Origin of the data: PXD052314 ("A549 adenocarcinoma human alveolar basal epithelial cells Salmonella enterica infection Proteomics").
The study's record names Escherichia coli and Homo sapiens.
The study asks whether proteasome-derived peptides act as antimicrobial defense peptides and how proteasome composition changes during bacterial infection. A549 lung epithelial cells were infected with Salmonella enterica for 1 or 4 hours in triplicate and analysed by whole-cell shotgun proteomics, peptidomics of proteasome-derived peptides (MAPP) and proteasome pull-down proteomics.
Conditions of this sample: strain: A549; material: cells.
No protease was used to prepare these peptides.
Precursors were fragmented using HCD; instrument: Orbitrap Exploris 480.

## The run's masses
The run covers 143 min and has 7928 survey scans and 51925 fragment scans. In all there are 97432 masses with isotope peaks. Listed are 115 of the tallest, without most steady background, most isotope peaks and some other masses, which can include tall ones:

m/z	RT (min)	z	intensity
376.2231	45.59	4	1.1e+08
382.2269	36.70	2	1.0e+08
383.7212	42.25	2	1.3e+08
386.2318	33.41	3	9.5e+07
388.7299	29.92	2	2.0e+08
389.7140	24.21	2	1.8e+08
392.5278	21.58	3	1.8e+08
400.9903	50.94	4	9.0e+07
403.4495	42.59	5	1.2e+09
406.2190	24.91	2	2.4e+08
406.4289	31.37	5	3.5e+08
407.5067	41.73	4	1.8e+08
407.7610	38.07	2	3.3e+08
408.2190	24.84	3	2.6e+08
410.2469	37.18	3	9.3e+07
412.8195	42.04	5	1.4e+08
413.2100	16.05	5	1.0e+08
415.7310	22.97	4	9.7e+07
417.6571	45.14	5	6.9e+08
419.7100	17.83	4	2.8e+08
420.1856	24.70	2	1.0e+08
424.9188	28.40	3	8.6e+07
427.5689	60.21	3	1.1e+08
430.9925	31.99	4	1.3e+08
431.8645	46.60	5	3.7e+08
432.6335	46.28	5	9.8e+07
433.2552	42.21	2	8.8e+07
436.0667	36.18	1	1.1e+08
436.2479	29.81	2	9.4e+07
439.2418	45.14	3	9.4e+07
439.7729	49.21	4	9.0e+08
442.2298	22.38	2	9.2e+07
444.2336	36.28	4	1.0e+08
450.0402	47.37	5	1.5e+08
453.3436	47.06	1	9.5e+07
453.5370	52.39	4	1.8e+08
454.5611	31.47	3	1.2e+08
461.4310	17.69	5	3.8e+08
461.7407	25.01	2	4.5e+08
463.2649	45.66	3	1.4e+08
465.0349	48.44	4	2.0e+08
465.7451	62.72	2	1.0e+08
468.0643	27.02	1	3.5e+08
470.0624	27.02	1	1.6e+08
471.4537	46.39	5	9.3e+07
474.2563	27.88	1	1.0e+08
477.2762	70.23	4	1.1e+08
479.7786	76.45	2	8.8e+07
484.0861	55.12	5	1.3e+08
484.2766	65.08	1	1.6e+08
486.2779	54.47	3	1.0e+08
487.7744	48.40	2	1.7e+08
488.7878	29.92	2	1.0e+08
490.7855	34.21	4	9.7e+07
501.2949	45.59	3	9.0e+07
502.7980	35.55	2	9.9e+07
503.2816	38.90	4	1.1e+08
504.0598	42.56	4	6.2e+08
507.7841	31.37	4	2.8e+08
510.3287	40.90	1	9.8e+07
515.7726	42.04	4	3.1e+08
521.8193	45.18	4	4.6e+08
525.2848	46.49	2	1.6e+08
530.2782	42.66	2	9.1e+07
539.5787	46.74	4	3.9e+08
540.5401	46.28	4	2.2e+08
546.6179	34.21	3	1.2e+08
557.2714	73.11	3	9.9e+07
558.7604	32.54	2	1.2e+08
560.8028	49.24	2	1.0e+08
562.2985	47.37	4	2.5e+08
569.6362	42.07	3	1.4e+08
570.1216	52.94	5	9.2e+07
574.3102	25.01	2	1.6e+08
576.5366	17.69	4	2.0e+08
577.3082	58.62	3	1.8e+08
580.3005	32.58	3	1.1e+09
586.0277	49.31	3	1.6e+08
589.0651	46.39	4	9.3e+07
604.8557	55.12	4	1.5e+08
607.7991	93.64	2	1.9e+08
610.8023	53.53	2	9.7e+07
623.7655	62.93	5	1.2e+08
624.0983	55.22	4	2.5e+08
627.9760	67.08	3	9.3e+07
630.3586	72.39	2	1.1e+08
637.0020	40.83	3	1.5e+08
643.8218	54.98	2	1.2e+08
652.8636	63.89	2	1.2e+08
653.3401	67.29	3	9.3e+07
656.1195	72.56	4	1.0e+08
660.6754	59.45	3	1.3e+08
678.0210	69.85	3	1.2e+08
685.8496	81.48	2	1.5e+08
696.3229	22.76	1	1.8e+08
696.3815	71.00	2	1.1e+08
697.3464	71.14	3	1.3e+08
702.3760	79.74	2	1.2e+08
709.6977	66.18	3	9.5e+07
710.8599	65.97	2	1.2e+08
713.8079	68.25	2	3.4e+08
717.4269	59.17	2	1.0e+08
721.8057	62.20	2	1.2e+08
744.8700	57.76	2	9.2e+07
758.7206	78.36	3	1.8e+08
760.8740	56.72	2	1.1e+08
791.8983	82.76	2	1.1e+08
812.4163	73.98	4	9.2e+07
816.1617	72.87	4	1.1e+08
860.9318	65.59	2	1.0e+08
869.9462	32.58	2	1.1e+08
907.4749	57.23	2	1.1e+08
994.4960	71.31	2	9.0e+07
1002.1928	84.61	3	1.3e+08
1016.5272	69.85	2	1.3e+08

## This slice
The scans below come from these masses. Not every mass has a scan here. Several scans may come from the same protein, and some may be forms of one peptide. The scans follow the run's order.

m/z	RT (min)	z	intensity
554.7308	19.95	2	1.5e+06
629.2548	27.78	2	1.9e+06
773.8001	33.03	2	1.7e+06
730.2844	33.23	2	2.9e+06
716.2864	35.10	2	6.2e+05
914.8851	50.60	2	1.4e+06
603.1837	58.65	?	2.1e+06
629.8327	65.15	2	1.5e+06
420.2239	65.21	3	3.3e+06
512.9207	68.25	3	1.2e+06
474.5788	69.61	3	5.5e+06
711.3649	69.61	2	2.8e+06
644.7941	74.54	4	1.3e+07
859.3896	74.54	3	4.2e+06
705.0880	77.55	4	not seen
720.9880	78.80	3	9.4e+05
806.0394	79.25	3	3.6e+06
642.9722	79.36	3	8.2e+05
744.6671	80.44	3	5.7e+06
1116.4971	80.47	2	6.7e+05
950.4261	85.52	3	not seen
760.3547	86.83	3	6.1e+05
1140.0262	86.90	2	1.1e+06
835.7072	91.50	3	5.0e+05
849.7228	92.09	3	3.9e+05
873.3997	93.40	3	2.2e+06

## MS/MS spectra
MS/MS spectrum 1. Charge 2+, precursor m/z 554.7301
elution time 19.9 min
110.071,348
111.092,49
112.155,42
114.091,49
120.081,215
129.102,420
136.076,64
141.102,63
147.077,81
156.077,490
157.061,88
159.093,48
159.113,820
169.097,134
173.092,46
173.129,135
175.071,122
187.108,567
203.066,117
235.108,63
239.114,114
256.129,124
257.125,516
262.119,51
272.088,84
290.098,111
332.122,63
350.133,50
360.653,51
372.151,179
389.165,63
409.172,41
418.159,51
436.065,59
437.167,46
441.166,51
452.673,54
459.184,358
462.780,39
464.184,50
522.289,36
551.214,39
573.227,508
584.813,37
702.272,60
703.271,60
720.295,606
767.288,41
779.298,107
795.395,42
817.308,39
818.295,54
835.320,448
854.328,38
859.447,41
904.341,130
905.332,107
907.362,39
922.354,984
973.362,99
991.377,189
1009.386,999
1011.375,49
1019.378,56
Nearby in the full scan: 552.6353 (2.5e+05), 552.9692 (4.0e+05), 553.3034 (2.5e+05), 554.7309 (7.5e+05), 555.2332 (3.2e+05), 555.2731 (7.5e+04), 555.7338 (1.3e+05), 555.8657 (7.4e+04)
Match: VSSDFNSDTH
Probability: 99%
Protein: Glyceraldehyde-3-phosphate dehydrogenase (GAPDH, P04406)
Peak assignments:
156.077  y1
257.125  y2
372.151  y3
459.184  y4
573.227  y5
720.295  y6
360.653  y6(2+)
835.320  y7
922.354  y8
1009.386  y9
187.108  b2
389.165  b4
239.114  y2-18
703.271  y6-17
817.308  y7-18
818.295  y7-17
904.341  y8-18
905.332  y8-17
452.673  y8-18(2+)
991.377  y9-18
169.097  b2-18
256.129  b3-18
159.113  a2
147.077  int SS-28
157.061  int SS-18
175.071  int SS
203.066  int SD
262.119  int FN
272.088  int SSD-18
290.098  int SSD
332.122  int SDF-18
350.133  int SDF
418.159  int NSDT
437.167  int SSDF
110.071  H immonium
120.081  F immonium

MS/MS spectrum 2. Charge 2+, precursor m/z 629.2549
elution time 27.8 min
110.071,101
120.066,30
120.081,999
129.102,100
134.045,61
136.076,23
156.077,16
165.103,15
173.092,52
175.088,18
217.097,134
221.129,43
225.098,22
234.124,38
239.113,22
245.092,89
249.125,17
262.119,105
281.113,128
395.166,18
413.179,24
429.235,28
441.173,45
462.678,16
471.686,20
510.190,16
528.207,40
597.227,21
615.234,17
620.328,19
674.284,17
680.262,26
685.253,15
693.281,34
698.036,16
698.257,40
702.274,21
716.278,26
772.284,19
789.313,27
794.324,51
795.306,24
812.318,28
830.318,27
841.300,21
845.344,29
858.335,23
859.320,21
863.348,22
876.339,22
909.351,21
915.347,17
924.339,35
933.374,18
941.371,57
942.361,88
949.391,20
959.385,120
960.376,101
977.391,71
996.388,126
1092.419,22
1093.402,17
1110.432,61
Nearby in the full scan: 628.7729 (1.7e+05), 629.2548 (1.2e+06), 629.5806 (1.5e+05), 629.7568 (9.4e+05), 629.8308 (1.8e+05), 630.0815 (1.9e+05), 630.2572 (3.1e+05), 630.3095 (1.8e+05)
Match: FNSDTHSSTFD
Probability: 99%
Protein: Glyceraldehyde-3-phosphate dehydrogenase (GAPDH, P04406)
Peak assignments:
134.045  y1
281.113  y2
693.281  y6
794.324  y7
909.351  y8
996.388  y9
1110.432  y10
262.119  b2
702.274  b6
789.313  b7
395.166  b7(2+)
876.339  b8
977.391  b9
1092.419  y10-18
1093.402  y10-17
245.092  b2-17
685.253  b6-17
772.284  b7-17
858.335  b8-18
859.320  b8-17
959.385  b9-18
960.376  b9-17
234.124  a2
674.284  a6
949.391  a9
221.129  int TF-28
225.098  int HS
239.113  int TH
249.125  int TF
413.179  int THSS
441.173  int SDTH
110.071  H immonium
120.081  F immonium

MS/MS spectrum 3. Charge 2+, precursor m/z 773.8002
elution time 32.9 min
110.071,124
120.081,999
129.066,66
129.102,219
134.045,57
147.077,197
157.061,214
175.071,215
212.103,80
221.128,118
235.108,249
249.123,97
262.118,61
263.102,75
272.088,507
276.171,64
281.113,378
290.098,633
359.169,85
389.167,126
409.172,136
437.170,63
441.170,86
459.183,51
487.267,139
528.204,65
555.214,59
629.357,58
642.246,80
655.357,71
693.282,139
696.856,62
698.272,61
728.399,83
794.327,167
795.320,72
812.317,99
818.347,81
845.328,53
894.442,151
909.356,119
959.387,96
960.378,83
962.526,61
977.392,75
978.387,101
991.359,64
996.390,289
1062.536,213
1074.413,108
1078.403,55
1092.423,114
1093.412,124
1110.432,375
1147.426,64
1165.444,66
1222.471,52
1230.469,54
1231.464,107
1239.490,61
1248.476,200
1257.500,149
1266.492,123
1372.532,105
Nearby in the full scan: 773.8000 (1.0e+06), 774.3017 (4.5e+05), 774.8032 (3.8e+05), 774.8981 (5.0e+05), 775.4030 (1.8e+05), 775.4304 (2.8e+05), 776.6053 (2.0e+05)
Against scan 2, the neutral mass is about 289.09 Da heavier. Recurring here: scan 2's y1, y2, y6, y7, y8, y9 and y10. Moved by the same mass: scan 2's b6 to 991.359 (b9 here), b7 to 1078.403 (b10 here), b8 to 1165.444 (b11 here), b9 to 1266.492 (b12 here).
Match: SSDFNSDTHSSTFD
Probability: 99%
Protein: Glyceraldehyde-3-phosphate dehydrogenase (GAPDH, P04406)
Peak assignments:
134.045  y1
281.113  y2
693.282  y6
794.327  y7
909.356  y8
996.390  y9
1110.432  y10
1257.500  y11
1372.532  y12
175.071  b2
290.098  b3
437.170  b4
991.359  b9
1078.403  b10
1165.444  b11
1266.492  b12
263.102  y2-18
978.387  y9-18
1092.423  y10-18
1093.412  y10-17
1239.490  y11-18
157.061  b2-18
272.088  b3-18
1147.426  b11-18
1248.476  b12-18
698.272  b13-18(2+)
147.077  a2
409.172  a4
221.128  int TF-28
249.123  int TF
262.118  int FN
441.170  int SDTH
110.071  H immonium
120.081  F immonium

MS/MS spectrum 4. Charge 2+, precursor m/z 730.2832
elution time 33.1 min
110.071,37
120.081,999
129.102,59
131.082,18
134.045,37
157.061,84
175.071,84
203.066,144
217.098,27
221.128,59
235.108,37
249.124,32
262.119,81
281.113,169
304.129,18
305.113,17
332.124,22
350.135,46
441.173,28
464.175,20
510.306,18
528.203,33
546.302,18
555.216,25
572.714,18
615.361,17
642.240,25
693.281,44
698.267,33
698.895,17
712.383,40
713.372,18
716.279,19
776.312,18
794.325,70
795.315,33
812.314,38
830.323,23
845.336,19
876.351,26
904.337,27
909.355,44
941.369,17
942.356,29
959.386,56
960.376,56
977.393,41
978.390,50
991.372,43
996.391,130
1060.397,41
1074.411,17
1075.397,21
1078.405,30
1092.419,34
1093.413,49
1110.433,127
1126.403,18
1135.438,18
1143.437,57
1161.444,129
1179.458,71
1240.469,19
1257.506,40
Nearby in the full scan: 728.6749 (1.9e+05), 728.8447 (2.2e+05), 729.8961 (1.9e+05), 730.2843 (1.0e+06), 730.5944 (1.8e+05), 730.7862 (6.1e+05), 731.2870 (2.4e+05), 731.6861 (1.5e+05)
Relative to scan 3, this peptide measures about 87.03 Da lighter. Recurring here: that scan's y1, y2, y6, y7, y8, y9, y10 and y11. Shifted by that mass: that scan's b3 to 203.066 (b2 here), b4 to 350.135 (b3 here), b9 to 904.337 (b8 here), b10 to 991.372 (b9 here), b11 to 1078.405 (b10 here).
Match: SDFNSDTHSSTFD
Probability: 99%
Protein: Glyceraldehyde-3-phosphate dehydrogenase (GAPDH, P04406)
Peak assignments:
134.045  y1
281.113  y2
693.281  y6
794.325  y7
909.355  y8
996.391  y9
1110.433  y10
1257.506  y11
203.066  b2
350.135  b3
464.175  b4
904.337  b8
991.372  b9
1078.405  b10
1179.458  b11
776.312  y7-18
978.390  y9-18
1092.419  y10-18
1093.413  y10-17
1240.469  y11-17
332.124  b3-18
1060.397  b10-18
1161.444  b11-18
175.071  a2
876.351  a8
221.128  int TF-28
249.124  int TF
262.119  int FN
441.173  int SDTH
110.071  H immonium
120.081  F immonium

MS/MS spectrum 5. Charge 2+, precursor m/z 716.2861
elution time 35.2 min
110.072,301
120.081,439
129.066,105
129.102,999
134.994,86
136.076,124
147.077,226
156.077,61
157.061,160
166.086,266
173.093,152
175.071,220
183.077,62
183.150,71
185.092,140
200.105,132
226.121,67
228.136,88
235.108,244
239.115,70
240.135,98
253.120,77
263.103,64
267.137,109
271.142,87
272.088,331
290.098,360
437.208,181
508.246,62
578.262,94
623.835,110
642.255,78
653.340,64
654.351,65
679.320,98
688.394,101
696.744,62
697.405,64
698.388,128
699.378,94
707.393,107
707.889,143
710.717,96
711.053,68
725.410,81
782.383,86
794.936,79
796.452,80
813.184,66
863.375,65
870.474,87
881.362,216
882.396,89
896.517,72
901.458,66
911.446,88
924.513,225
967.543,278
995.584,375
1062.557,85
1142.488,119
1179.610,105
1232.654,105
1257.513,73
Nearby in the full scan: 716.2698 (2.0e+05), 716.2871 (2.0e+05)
Relative to scan 3, this peptide measures about 115.03 Da lighter. Recurring here: scan 3's b2 and b3. Shifted by that mass: that scan's y2 to 166.086 (y1 here), y6 to 578.262 (y5 here), y9 to 881.362 (y8 here), y11 to 1142.488 (y10 here), y12 to 1257.513 (y11 here).
Match: SSDFNSDTHSSTF
Probability: 99%
Protein: Glyceraldehyde-3-phosphate dehydrogenase (GAPDH, P04406)
Peak assignments:
166.086  y1
267.137  y2
578.262  y5
679.320  y6
881.362  y8
1142.488  y10
1257.513  y11
175.071  b2
290.098  b3
157.061  b2-18
272.088  b3-18
147.077  a2
110.072  H immonium
120.081  F immonium

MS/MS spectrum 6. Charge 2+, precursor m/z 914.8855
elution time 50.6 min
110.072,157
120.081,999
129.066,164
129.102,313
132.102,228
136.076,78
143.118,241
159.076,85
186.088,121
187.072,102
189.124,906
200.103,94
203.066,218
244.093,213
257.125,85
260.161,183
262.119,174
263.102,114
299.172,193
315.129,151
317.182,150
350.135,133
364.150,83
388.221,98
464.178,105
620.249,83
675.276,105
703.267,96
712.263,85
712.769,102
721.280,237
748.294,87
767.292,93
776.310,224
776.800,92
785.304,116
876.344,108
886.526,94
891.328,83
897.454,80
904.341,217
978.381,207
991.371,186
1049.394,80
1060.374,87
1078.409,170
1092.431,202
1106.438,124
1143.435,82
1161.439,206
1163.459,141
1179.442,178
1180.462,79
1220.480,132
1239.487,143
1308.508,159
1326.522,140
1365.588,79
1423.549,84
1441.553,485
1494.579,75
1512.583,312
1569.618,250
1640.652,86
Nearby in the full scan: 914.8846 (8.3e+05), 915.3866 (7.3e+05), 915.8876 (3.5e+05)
Against scan 4, the neutral mass is about 369.20 Da heavier. Shared peaks include that scan's b2, b3, b4, b8, b9, b10 and b11. Moved by the same mass: scan 4's y9 to 1365.588 (y14 here).
Match: SDFNSDTHSSTFDAGAGI
Probability: 99%
Protein: Glyceraldehyde-3-phosphate dehydrogenase (GAPDH, P04406)
Peak assignments:
132.102  y1
189.124  y2
260.161  y3
317.182  y4
388.221  y5
1365.588  y14
203.066  b2
350.135  b3
464.178  b4
767.292  b7
904.341  b8
991.371  b9
1078.409  b10
1179.442  b11
1326.522  b12
1441.553  b13
721.280  b13(2+)
1512.583  b14
1569.618  b15
785.304  b15(2+)
1640.652  b16
299.172  y4-18
1161.439  b11-18
1308.508  b12-18
1423.549  b13-18
712.769  b13-17(2+)
1494.579  b14-18
748.294  b14-17(2+)
776.310  b15-18(2+)
776.800  b15-17(2+)
876.344  a8
129.066  int AG
159.076  int DA-28
186.088  int GAG
187.072  int DA
200.103  int AGA
244.093  int DAG
257.125  int AGAG
262.119  int FN
263.102  int DF
315.129  int DAGA
364.150  int TFD
110.072  H immonium
120.081  F immonium

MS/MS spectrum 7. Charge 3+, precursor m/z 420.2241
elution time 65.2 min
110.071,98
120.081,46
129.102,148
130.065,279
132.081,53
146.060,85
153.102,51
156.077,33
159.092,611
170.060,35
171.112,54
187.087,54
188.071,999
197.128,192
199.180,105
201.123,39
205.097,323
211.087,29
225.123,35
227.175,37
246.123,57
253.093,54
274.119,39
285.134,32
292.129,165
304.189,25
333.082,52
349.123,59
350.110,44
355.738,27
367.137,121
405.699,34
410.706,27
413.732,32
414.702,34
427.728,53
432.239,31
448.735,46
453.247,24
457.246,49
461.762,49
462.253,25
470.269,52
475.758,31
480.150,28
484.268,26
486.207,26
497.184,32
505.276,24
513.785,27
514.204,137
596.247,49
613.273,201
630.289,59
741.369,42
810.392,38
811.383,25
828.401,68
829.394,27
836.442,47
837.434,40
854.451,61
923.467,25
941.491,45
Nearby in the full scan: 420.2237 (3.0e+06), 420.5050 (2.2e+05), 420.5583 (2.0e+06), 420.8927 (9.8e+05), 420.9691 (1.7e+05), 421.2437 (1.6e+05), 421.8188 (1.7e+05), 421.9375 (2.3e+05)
Match: NDHFVKLISW
Probability: 99%
Protein: Glyceraldehyde-3-phosphate dehydrogenase (GAPDH, P04406)
Peak assignments:
205.097  y1
292.129  y2
367.137  b3
514.204  b4
613.273  b5
741.369  b6
854.451  b7
427.728  b7(2+)
484.268  b8(2+)
187.087  y1-18
274.119  y2-18
349.123  b3-18
350.110  b3-17
596.247  b5-17
836.442  b7-18
475.758  b8-17(2+)
486.207  a4
199.180  int LI-28
201.123  int IS
227.175  int LI
253.093  int DH
285.134  int HF
110.071  H immonium
120.081  F immonium
159.092  W immonium

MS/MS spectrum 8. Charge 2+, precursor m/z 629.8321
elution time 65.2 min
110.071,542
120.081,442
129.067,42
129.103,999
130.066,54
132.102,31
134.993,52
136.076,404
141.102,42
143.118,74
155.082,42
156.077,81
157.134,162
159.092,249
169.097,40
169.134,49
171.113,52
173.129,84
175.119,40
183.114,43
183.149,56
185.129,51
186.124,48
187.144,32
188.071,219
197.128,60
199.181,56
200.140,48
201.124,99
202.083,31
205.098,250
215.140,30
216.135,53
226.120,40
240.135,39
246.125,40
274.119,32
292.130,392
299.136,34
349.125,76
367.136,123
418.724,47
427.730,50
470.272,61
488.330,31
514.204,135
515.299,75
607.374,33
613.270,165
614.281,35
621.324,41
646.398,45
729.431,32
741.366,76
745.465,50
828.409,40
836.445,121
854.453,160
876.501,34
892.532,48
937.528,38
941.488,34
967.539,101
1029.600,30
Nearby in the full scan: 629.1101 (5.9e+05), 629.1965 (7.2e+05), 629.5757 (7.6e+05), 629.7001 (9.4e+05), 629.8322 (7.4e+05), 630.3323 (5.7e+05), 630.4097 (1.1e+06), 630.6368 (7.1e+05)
The same neutral mass as scan 7, in a different charge state and at about the same time. The peaks in common include that scan's b3, b4, b5, b6, b7, b7(2+), y1 and y2.
Match: NDHFVKLISW
Probability: 99%
Protein: Glyceraldehyde-3-phosphate dehydrogenase (GAPDH, P04406)
Peak assignments:
205.098  y1
292.130  y2
646.398  y5
745.465  y6
892.532  y7
515.299  y8(2+)
367.136  b3
514.204  b4
613.270  b5
741.366  b6
854.453  b7
427.730  b7(2+)
967.539  b8
274.119  y2-18
349.125  b3-18
836.445  b7-18
418.724  b7-18(2+)
202.083  a2
621.324  parent-17(2+)
173.129  int IS-28
183.114  int IS-18
201.124  int IS
110.071  H immonium
120.081  F immonium
159.092  W immonium

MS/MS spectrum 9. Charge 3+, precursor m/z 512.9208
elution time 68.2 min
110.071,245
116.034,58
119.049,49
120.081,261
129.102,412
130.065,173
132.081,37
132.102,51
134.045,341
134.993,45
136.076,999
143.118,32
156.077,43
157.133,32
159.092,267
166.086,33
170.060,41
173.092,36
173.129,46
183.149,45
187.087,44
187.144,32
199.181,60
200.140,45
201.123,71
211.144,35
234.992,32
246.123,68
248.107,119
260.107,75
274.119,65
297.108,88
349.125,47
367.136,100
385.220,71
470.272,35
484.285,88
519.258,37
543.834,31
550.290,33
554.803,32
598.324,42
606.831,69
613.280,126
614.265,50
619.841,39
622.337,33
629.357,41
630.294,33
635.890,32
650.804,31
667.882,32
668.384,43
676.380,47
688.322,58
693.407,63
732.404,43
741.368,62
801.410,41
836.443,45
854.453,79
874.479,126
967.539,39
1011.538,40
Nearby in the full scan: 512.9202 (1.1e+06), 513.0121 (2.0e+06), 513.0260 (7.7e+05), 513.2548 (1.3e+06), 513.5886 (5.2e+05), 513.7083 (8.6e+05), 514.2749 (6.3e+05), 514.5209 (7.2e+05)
Relative to scan 7, the neutral mass is about 278.09 Da heavier. Recurring here: that scan's b3, b6 and b7.
Match: NDHFVKLISWYD
Probability: 99%
Protein: Glyceraldehyde-3-phosphate dehydrogenase (GAPDH, P04406)
Peak assignments:
134.045  y1
297.108  y2
367.136  b3
741.368  b6
854.453  b7
967.539  b8
116.034  y1-18
349.125  b3-18
836.443  b7-18
173.129  int IS-28
201.123  int IS
246.123  int SW-28
274.119  int SW
110.071  H immonium
120.081  F immonium
136.076  Y immonium
159.092  W immonium

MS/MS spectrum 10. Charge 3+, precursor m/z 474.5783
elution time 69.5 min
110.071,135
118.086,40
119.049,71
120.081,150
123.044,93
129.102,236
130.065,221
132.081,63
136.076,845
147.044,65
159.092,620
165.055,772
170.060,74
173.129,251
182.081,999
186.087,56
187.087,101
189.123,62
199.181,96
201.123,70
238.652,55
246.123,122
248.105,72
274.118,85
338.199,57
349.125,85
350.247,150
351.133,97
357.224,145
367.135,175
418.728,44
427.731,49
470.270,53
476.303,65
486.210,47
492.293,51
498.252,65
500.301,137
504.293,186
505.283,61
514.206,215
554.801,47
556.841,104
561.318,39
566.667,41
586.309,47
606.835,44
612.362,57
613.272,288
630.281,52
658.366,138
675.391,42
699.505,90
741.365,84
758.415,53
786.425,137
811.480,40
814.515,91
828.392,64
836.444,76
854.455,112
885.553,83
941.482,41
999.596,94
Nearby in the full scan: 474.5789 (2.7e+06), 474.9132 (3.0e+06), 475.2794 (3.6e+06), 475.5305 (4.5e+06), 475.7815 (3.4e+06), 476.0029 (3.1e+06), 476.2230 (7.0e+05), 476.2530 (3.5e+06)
Compared with scan 9, this peptide measures about 115.03 Da lighter. Recurring here: that scan's b3, b6 and b7. Moved by the same mass: that scan's y2 to 182.081 (y1 here).
Match: NDHFVKLISWY
Probability: 99%
Protein: Glyceraldehyde-3-phosphate dehydrogenase (GAPDH, P04406)
Peak assignments:
182.081  y1
367.135  b3
514.206  b4
613.272  b5
741.365  b6
854.455  b7
427.731  b7(2+)
349.125  b3-18
836.444  b7-18
418.728  b7-18(2+)
486.210  a4
246.123  int SW-28
274.118  int SW
110.071  H immonium
120.081  F immonium
136.076  Y immonium
159.092  W immonium
Likely co-fragmented peptide: SLRFPGQLNADLRKLAV/4 at m/z 475.28, with y1 118.086, y2 189.123, b2 201.123, b3 357.224, b4 504.293, b6 658.366, b7 786.425, y7 814.515, y8 885.553, y9 999.596

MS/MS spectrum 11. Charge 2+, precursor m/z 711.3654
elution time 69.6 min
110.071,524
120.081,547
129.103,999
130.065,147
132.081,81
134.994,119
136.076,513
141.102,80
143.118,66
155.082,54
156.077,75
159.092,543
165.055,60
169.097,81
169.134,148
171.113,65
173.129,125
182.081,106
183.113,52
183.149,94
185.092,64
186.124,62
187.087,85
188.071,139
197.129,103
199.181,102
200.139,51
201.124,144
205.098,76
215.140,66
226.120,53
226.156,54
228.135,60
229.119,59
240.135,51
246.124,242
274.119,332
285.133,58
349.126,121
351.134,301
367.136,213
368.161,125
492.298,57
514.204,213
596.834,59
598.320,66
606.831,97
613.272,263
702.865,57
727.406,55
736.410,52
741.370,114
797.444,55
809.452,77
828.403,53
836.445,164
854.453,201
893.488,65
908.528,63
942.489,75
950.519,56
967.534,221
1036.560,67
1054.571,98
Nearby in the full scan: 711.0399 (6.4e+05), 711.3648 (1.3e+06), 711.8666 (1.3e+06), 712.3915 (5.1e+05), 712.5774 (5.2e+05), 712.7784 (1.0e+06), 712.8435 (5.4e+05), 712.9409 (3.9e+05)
Same neutral mass as scan 10, in a different charge state and at about the same time. Shared peaks include scan 10's b3, b4, b5, b6, b7 and y1.
Match: NDHFVKLISWY
Probability: 99%
Protein: Glyceraldehyde-3-phosphate dehydrogenase (GAPDH, P04406)
Peak assignments:
182.081  y1
368.161  y2
809.452  y6
908.528  y7
596.834  y9(2+)
367.136  b3
514.204  b4
613.272  b5
741.370  b6
854.453  b7
967.534  b8
1054.571  b9
349.126  b3-18
836.445  b7-18
950.519  b8-17
1036.560  b9-18
173.129  int IS-28
183.113  int IS-18
201.124  int IS
246.124  int SW-28
274.119  int SW
285.133  int HF
110.071  H immonium
120.081  F immonium
136.076  Y immonium
159.092  W immonium

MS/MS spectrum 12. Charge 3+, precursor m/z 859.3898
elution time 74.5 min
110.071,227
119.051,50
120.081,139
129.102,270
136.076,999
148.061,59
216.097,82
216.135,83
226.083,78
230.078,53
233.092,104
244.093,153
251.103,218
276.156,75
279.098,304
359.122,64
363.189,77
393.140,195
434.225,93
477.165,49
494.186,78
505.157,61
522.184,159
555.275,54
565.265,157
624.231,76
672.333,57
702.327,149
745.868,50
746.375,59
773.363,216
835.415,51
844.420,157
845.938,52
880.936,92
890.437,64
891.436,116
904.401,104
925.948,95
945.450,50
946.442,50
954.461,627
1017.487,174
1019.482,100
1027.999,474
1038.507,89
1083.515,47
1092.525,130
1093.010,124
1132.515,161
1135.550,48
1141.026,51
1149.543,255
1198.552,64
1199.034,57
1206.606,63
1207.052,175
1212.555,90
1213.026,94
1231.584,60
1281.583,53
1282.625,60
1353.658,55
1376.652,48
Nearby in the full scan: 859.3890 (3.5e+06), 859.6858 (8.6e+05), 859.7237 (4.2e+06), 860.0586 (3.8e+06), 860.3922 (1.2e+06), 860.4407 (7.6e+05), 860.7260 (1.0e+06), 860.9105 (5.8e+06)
Match: YDNEFGYSNRVVDLMAHMASKE
Probability: 99%
Protein: Glyceraldehyde-3-phosphate dehydrogenase (GAPDH, P04406)
Peak assignments:
148.061  y1
276.156  y2
363.189  y3
434.225  y4
565.265  y5
702.327  y6
773.363  y7
904.401  y8
1017.487  y9
1132.515  y10
1231.584  y11
844.420  y15(2+)
925.948  y16(2+)
954.461  y17(2+)
1027.999  y18(2+)
1092.525  y19(2+)
1149.543  y20(2+)
1207.052  y21(2+)
279.098  b2
393.140  b3
522.184  b4
835.415  y15-18(2+)
945.450  y17-18(2+)
1019.482  y18-17(2+)
1083.515  y19-18(2+)
1141.026  y20-17(2+)
505.157  b4-17
251.103  a2
494.186  a4
216.097  int NE-28
216.135  int SK
226.083  int NE-18
230.078  int DN
244.093  int NE
359.122  int DNE
110.071  H immonium
120.081  F immonium
136.076  Y immonium

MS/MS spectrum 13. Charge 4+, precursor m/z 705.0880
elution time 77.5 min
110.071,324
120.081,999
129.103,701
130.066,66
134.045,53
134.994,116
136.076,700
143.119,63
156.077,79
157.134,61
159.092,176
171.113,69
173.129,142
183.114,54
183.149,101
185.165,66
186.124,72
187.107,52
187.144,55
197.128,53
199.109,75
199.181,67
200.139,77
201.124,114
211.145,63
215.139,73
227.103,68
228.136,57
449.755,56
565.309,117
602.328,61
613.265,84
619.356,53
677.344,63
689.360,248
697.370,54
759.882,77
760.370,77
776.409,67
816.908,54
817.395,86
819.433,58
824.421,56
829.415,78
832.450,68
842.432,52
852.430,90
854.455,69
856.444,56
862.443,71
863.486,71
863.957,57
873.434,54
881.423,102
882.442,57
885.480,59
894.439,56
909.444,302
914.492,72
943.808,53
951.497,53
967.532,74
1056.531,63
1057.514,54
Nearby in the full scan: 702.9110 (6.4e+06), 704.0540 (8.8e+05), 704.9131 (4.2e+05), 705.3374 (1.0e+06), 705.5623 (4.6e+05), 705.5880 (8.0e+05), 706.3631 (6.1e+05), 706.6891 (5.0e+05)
Relative to scan 9, the neutral mass is about 1280.58 Da heavier. Recurring here: that scan's b7, b8 and y1.
Match: NDHFVKLISWYDNEFGYSNRVVD
Probability: 99%
Protein: Glyceraldehyde-3-phosphate dehydrogenase (GAPDH, P04406)
Peak assignments:
134.045  y1
602.328  y5
689.360  y6
852.430  y7
909.444  y8
1056.531  y9
613.265  b5
854.455  b7
967.532  b8
759.882  b12(2+)
816.908  b13(2+)
881.423  b14(2+)
173.129  int IS-28
183.114  int IS-18
201.124  int IS
110.071  H immonium
120.081  F immonium
136.076  Y immonium
159.092  W immonium

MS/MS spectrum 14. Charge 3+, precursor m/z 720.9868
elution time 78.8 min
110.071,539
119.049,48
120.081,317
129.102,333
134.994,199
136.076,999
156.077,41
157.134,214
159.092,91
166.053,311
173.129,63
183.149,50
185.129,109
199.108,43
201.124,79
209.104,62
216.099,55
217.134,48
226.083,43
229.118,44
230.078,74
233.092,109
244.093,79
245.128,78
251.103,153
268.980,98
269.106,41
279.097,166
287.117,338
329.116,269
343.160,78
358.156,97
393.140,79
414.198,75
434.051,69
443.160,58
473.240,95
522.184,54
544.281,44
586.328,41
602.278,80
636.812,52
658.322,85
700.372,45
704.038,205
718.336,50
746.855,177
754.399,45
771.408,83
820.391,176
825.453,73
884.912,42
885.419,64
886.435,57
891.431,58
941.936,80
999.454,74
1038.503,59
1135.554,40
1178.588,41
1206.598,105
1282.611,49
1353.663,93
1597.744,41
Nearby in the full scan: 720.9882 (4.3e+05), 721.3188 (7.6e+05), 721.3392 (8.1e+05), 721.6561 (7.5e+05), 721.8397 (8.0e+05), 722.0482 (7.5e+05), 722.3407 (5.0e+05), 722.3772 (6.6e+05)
Compared with scan 12, the neutral mass is about 415.21 Da lighter. Shared peaks include scan 12's b2, b3 and b4. Shifted by that mass, divided by the ion's charge: scan 12's y6 to 287.117 (y2 here), y7 to 358.156 (y3 here), y9 to 602.278 (y5 here), y15(2+) to 636.812 (y11(2+) here), y17(2+) to 746.855 (y13(2+) here).
Match: YDNEFGYSNRVVDLMAHM
Probability: 99%
Protein: Glyceraldehyde-3-phosphate dehydrogenase (GAPDH, P04406)
Peak assignments:
287.117  y2
358.156  y3
602.278  y5
636.812  y11(2+)
746.855  y13(2+)
820.391  y14(2+)
884.912  y15(2+)
941.936  y16(2+)
999.454  y17(2+)
279.097  b2
393.140  b3
522.184  b4
269.106  y2-18
251.103  a2
201.124  int DL-28
209.104  int AH
216.099  int NE-28
226.083  int NE-18
229.118  int DL
230.078  int DN
244.093  int NE
110.071  H immonium
120.081  F immonium
136.076  Y immonium
885.419  y15(2+)+i

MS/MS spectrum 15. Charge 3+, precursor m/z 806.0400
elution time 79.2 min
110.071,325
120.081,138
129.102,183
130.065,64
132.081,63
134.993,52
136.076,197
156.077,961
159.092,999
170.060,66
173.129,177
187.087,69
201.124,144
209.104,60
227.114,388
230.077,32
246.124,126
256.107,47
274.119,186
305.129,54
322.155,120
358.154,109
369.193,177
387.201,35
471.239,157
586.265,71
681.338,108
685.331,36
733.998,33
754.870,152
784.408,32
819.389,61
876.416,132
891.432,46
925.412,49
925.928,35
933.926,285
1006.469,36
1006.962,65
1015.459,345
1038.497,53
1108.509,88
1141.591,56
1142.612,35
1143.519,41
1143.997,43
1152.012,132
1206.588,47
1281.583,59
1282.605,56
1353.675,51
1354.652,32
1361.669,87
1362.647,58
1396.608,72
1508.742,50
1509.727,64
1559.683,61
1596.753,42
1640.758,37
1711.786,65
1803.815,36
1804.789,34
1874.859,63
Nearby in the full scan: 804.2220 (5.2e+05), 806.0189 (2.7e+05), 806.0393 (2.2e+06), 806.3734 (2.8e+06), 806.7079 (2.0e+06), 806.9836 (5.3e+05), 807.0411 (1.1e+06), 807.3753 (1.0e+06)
Match: ISWYDNEFGYSNRVVDLMAH
Probability: 99%
Protein: Glyceraldehyde-3-phosphate dehydrogenase (GAPDH, P04406)
Peak assignments:
156.077  y1
227.114  y2
358.154  y3
471.239  y4
586.265  y5
685.331  y6
784.408  y7
1141.591  y10
1361.669  y12
681.338  y12(2+)
1508.742  y13
754.870  y13(2+)
819.389  y14(2+)
876.416  y15(2+)
933.926  y16(2+)
1015.459  y17(2+)
1108.509  y18(2+)
1152.012  y19(2+)
201.124  b2
387.201  b3
209.104  y2-18
925.412  y16-17(2+)
369.193  b3-18
173.129  a2
230.077  int DN
246.124  int SW-28
256.107  int SW-18
274.119  int SW
110.071  H immonium
120.081  F immonium
136.076  Y immonium
159.092  W immonium

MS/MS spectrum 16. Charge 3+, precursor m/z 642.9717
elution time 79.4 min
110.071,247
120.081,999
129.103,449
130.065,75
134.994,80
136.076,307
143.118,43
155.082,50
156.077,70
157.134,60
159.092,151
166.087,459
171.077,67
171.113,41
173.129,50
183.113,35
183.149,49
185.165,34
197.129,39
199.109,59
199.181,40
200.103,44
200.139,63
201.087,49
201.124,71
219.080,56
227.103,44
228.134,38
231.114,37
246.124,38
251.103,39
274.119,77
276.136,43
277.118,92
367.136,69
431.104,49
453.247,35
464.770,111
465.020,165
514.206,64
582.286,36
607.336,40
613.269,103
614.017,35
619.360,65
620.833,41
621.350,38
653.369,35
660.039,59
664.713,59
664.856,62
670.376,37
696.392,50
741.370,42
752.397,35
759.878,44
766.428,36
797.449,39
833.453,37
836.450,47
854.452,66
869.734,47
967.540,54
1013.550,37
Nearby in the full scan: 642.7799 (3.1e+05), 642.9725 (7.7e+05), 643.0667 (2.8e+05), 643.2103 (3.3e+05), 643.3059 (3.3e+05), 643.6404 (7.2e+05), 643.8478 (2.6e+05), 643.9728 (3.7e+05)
Compared with scan 9, this peptide measures about 390.15 Da heavier. The peaks in common include scan 9's b3, b6, b7 and b8.
Match: NDHFVKLISWYDNEF
Probability: 99%
Protein: Glyceraldehyde-3-phosphate dehydrogenase (GAPDH, P04406)
Peak assignments:
166.087  y1
367.136  b3
514.206  b4
613.269  b5
741.370  b6
854.452  b7
967.540  b8
620.833  b10(2+)
759.878  b12(2+)
277.118  y2-18
836.450  b7-18
173.129  int IS-28
183.113  int IS-18
201.124  int IS
246.124  int SW-28
274.119  int SW
110.071  H immonium
120.081  F immonium
136.076  Y immonium
159.092  W immonium

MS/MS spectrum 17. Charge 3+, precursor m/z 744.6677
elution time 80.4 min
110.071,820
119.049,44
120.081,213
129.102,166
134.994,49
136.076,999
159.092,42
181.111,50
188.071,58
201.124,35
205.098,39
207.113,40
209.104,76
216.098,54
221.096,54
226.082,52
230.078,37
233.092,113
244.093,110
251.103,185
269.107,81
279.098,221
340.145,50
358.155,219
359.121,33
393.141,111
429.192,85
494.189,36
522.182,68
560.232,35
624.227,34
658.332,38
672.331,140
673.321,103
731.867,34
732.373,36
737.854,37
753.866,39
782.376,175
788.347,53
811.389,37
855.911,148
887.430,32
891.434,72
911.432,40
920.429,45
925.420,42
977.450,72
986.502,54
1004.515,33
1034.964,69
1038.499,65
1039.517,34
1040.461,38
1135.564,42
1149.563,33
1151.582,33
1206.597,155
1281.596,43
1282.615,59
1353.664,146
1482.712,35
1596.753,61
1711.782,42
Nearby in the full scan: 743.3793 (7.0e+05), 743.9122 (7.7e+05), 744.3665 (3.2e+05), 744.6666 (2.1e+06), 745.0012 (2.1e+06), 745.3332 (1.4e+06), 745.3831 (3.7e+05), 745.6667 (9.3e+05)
Compared with scan 14, the neutral mass is about 71.04 Da heavier. Recurring here: that scan's b2, b3 and b4. Shifted by that mass, divided by the ion's charge: scan 14's y2 to 358.155 (y3 here), y3 to 429.192 (y4 here), y5 to 673.321 (y6 here), y11(2+) to 672.331 (y12(2+) here), y13(2+) to 782.376 (y14(2+) here).
Match: YDNEFGYSNRVVDLMAHMA
Probability: 99%
Protein: Glyceraldehyde-3-phosphate dehydrogenase (GAPDH, P04406)
Peak assignments:
221.096  y2
358.155  y3
429.192  y4
560.232  y5
673.321  y6
788.347  y7
672.331  y12(2+)
753.866  y13(2+)
782.376  y14(2+)
855.911  y15(2+)
920.429  y16(2+)
977.450  y17(2+)
1034.964  y18(2+)
279.098  b2
393.141  b3
522.182  b4
340.145  y3-18
911.432  y16-18(2+)
251.103  a2
494.189  a4
181.111  int AH-28
205.098  int FG
209.104  int AH
216.098  int NE-28
226.082  int NE-18
230.078  int DN
244.093  int NE
269.107  int HM
359.121  int DNE
110.071  H immonium
120.081  F immonium
136.076  Y immonium

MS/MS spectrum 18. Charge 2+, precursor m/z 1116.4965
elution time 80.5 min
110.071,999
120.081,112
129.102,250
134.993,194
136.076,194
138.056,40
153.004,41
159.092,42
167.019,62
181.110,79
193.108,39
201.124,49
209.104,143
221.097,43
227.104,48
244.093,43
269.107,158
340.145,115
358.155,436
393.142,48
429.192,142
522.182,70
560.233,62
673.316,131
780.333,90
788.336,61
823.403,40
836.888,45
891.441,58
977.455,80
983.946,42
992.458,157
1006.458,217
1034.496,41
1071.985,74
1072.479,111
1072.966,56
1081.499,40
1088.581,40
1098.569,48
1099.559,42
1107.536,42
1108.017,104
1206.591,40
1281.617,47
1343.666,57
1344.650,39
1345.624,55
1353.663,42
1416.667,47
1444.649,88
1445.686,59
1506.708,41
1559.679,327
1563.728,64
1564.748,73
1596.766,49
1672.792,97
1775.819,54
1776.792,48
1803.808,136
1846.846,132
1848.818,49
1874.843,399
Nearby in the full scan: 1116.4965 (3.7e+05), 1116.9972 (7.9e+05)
Same neutral mass as scan 17, at another charge and at about the same time. Recurring here: that scan's b4, y2, y3, y4, y5, y6, y7 and y17(2+).
Match: YDNEFGYSNRVVDLMAHMA
Probability: 99%
Protein: Glyceraldehyde-3-phosphate dehydrogenase (GAPDH, P04406)
Peak assignments:
221.097  y2
358.155  y3
429.192  y4
560.233  y5
673.316  y6
788.336  y7
1343.666  y12
1506.708  y13
1563.728  y14
977.455  y17(2+)
393.142  b3
522.182  b4
1444.649  b12
1559.679  b13
780.333  b13(2+)
1672.792  b14
836.888  b14(2+)
1803.808  b15
1874.843  b16
1006.458  b17(2+)
1071.985  b18(2+)
340.145  y3-18
1775.819  a15
1846.846  a16
181.110  int AH-28
209.104  int AH
244.093  int NE
269.107  int HM
110.071  H immonium
120.081  F immonium
136.076  Y immonium
1072.479  b18(2+)+i

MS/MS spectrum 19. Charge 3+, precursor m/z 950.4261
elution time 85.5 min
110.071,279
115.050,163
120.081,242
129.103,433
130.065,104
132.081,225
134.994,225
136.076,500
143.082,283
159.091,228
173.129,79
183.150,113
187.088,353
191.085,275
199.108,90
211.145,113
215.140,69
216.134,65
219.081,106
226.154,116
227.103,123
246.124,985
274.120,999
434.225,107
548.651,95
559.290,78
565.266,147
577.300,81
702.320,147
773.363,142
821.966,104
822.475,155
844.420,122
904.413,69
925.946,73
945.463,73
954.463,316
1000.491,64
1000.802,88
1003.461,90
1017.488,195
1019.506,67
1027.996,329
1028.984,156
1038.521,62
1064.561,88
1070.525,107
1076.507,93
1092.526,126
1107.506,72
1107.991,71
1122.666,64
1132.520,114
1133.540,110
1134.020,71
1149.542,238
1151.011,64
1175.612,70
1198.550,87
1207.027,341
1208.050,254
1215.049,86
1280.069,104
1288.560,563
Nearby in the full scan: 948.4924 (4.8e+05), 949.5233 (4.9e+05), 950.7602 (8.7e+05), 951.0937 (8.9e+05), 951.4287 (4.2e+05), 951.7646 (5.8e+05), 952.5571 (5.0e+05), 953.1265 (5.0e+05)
Against scan 12, this peptide measures about 273.11 Da heavier. The peaks in common include that scan's y9, y10, y15(2+), y16(2+), y17(2+), y18(2+), y19(2+) and y20(2+).
Match: SWYDNEFGYSNRVVDLMAHMASKE
Probability: 99%
Protein: Glyceraldehyde-3-phosphate dehydrogenase (GAPDH, P04406)
Peak assignments:
434.225  y4
565.266  y5
702.320  y6
773.363  y7
904.413  y8
1017.488  y9
1132.520  y10
844.420  y15(2+)
925.946  y16(2+)
954.463  y17(2+)
1027.996  y18(2+)
1092.526  y19(2+)
1149.542  y20(2+)
274.120  b2
945.463  y17-18(2+)
1198.550  y21-17(2+)
1280.069  y22-17(2+)
1134.020  b19-18(2+)
246.124  a2
216.134  int SK
110.071  H immonium
120.081  F immonium
136.076  Y immonium
159.091  W immonium

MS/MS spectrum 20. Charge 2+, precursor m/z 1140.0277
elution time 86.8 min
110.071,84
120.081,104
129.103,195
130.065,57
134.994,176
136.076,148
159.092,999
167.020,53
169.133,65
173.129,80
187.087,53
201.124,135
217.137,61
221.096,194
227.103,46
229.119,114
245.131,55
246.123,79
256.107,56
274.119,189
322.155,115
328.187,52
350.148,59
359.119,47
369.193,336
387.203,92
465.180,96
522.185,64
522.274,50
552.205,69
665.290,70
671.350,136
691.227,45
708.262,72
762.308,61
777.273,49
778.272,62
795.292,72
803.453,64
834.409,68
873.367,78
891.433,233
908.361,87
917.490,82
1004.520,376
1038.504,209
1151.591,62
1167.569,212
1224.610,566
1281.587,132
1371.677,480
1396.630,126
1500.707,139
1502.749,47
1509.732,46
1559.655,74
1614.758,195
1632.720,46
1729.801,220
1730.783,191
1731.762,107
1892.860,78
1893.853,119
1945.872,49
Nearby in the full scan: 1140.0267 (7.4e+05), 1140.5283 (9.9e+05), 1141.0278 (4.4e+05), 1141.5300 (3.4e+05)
Compared with scan 15, the neutral mass is about 137.06 Da lighter. The peaks in common include scan 15's b2 and b3. Moved by the same mass: that scan's y3 to 221.096 (y2 here), y10 to 1004.520 (y9 here), y12 to 1224.610 (y11 here), y13 to 1371.677 (y12 here).
Match: ISWYDNEFGYSNRVVDLMA
Probability: 99%
Protein: Glyceraldehyde-3-phosphate dehydrogenase (GAPDH, P04406)
Peak assignments:
221.096  y2
803.453  y7
917.490  y8
1004.520  y9
1167.569  y10
1224.610  y11
1371.677  y12
1500.707  y13
1614.758  y14
1729.801  y15
1892.860  y16
201.124  b2
387.203  b3
665.290  b5
908.361  b7
1632.720  b13
1731.762  b14
1945.872  b16
369.193  b3-18
762.308  b6-17
173.129  a2
217.137  int LM-28
229.119  int DL
245.131  int LM
246.123  int SW-28
256.107  int SW-18
274.119  int SW
322.155  int WY-28
328.187  int VDL
350.148  int WY
359.119  int DNE
465.180  int WYD
522.185  int YDNE
120.081  F immonium
136.076  Y immonium
159.092  W immonium
1893.853  y16+i

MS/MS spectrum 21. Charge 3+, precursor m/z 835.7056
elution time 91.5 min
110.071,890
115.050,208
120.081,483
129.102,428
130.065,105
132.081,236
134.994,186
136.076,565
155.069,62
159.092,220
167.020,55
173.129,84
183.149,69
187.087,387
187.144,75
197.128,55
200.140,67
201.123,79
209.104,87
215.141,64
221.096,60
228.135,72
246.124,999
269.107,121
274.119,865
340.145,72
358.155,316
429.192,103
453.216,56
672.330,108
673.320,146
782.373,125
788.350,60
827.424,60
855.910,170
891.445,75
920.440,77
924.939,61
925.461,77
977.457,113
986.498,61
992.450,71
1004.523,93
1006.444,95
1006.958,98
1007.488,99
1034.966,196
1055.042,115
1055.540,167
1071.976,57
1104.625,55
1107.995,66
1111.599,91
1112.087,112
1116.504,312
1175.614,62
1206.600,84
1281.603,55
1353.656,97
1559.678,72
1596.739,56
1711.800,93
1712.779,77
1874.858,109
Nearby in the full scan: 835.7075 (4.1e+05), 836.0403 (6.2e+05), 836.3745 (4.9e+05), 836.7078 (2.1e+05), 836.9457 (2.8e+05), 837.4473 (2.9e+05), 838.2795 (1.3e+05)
Against scan 17, this peptide measures about 273.11 Da heavier. Recurring here: that scan's y6, y7, y12(2+), y14(2+), y15(2+), y16(2+), y17(2+) and y18(2+).
Match: SWYDNEFGYSNRVVDLMAHMA
Probability: 99%
Protein: Glyceraldehyde-3-phosphate dehydrogenase (GAPDH, P04406)
Peak assignments:
221.096  y2
358.155  y3
429.192  y4
673.320  y6
788.350  y7
986.498  y9
672.330  y12(2+)
782.373  y14(2+)
855.910  y15(2+)
920.440  y16(2+)
977.457  y17(2+)
1034.966  y18(2+)
1116.504  y19(2+)
274.119  b2
340.145  y3-18
1107.995  y19-17(2+)
246.124  a2
209.104  int AH
269.107  int HM
110.071  H immonium
120.081  F immonium
136.076  Y immonium
159.092  W immonium

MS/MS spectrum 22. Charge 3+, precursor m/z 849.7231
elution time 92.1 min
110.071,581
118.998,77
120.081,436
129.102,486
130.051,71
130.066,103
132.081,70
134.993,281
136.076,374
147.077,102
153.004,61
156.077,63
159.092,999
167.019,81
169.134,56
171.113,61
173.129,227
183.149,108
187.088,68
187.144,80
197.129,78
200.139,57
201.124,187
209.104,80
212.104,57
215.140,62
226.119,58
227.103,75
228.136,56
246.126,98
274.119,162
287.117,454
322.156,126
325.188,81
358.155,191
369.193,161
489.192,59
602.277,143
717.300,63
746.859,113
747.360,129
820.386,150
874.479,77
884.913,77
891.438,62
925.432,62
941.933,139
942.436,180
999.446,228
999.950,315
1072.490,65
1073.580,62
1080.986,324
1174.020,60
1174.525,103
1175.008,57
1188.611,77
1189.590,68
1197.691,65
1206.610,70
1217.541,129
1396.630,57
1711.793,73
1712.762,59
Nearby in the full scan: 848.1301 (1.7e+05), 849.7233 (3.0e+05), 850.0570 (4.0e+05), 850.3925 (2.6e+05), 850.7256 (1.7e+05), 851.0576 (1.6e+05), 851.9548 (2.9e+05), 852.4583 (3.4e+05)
Against scan 15, this peptide measures about 131.05 Da heavier. Recurring here: scan 15's b2. Shifted by that mass, divided by the ion's charge: scan 15's y2 to 358.155 (y3 here), y3 to 489.192 (y4 here), y4 to 602.277 (y5 here), y5 to 717.300 (y6 here), y12(2+) to 746.859 (y13(2+) here).
Match: ISWYDNEFGYSNRVVDLMAHM
Probability: 99%
Protein: Glyceraldehyde-3-phosphate dehydrogenase (GAPDH, P04406)
Peak assignments:
287.117  y2
358.155  y3
489.192  y4
602.277  y5
717.300  y6
746.859  y13(2+)
820.386  y14(2+)
884.913  y15(2+)
941.933  y16(2+)
999.446  y17(2+)
1080.986  y18(2+)
1174.020  y19(2+)
1217.541  y20(2+)
201.124  b2
369.193  b3-18
173.129  a2
209.104  int AH
246.126  int SW-28
274.119  int SW
110.071  H immonium
120.081  F immonium
136.076  Y immonium
159.092  W immonium
747.360  y13(2+)+i
942.436  y16(2+)+i
999.950  y17(2+)+i
1174.525  y19(2+)+i

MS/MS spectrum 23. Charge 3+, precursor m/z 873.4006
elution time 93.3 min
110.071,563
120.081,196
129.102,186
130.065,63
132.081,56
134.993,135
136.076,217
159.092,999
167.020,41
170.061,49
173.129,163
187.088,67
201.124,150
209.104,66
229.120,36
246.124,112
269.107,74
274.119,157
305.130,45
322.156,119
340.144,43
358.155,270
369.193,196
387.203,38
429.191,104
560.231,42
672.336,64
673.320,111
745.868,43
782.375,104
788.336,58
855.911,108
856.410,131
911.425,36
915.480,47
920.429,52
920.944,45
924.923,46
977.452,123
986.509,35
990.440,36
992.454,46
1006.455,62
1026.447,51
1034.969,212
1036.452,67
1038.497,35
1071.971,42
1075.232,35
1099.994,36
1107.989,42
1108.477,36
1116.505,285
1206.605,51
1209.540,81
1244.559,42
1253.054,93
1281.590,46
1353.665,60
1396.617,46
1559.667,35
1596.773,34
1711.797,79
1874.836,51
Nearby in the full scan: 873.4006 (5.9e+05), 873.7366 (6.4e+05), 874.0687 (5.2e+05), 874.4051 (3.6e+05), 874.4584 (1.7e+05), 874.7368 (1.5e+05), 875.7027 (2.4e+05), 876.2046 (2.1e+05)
Relative to scan 22, this peptide measures about 71.03 Da heavier. Recurring here: that scan's b2. Moved by the same mass: that scan's y2 to 358.155 (y3 here), y3 to 429.191 (y4 here), y4 to 560.231 (y5 here), y5 to 673.320 (y6 here), y6 to 788.336 (y7 here).
Match: ISWYDNEFGYSNRVVDLMAHMA
Probability: 99%
Protein: Glyceraldehyde-3-phosphate dehydrogenase (GAPDH, P04406)
Peak assignments:
358.155  y3
429.191  y4
560.231  y5
673.320  y6
788.336  y7
672.336  y12(2+)
782.375  y14(2+)
855.911  y15(2+)
920.429  y16(2+)
977.452  y17(2+)
1034.969  y18(2+)
1116.505  y19(2+)
1209.540  y20(2+)
1253.054  y21(2+)
201.124  b2
387.203  b3
340.144  y3-18
911.425  y16-18(2+)
1026.447  y18-17(2+)
1107.989  y19-17(2+)
369.193  b3-18
173.129  a2
209.104  int AH
229.120  int DL
246.124  int SW-28
269.107  int HM
274.119  int SW
110.071  H immonium
120.081  F immonium
136.076  Y immonium
159.092  W immonium
856.410  y15(2+)+i

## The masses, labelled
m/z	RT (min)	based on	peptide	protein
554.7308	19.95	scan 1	VSSDFNSDTH	GAPDH
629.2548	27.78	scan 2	FNSDTHSSTFD	GAPDH
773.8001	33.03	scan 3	SSDFNSDTHSSTFD	GAPDH
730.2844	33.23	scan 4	SDFNSDTHSSTFD	GAPDH
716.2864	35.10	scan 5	SSDFNSDTHSSTF	GAPDH
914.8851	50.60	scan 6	SDFNSDTHSSTFDAGAGI	GAPDH
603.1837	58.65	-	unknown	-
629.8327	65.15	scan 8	NDHFVKLISW	GAPDH
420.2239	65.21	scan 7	NDHFVKLISW	GAPDH
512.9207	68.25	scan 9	NDHFVKLISWYD	GAPDH
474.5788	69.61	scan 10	NDHFVKLISWY	GAPDH
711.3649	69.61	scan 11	NDHFVKLISWY	GAPDH
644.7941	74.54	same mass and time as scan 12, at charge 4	YDNEFGYSNRVVDLMAHMASKE	GAPDH
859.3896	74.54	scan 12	YDNEFGYSNRVVDLMAHMASKE	GAPDH
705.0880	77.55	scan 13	NDHFVKLISWYDNEFGYSNRVVD	GAPDH
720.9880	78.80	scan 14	YDNEFGYSNRVVDLMAHM	GAPDH
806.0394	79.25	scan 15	ISWYDNEFGYSNRVVDLMAH	GAPDH
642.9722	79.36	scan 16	NDHFVKLISWYDNEF	GAPDH
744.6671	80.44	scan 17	YDNEFGYSNRVVDLMAHMA	GAPDH
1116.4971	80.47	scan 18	YDNEFGYSNRVVDLMAHMA	GAPDH
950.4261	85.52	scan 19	SWYDNEFGYSNRVVDLMAHMASKE	GAPDH
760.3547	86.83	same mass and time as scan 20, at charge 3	ISWYDNEFGYSNRVVDLMA	GAPDH
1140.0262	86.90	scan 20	ISWYDNEFGYSNRVVDLMA	GAPDH
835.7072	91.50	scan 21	SWYDNEFGYSNRVVDLMAHMA	GAPDH
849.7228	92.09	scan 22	ISWYDNEFGYSNRVVDLMAHM	GAPDH
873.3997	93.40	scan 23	ISWYDNEFGYSNRVVDLMAHMA	GAPDH

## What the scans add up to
- Scans 1, 2, 3, 4, 5, 6, 7, 8, 9, 10, 11, 12, 13, 14, 15, 16, 17, 18, 19, 20, 21, 22 and 23: 20 peptides of Glyceraldehyde-3-phosphate dehydrogenase (GAPDH, P04406). These scans cover residues 282-301 and 304-335 of its 335 residues.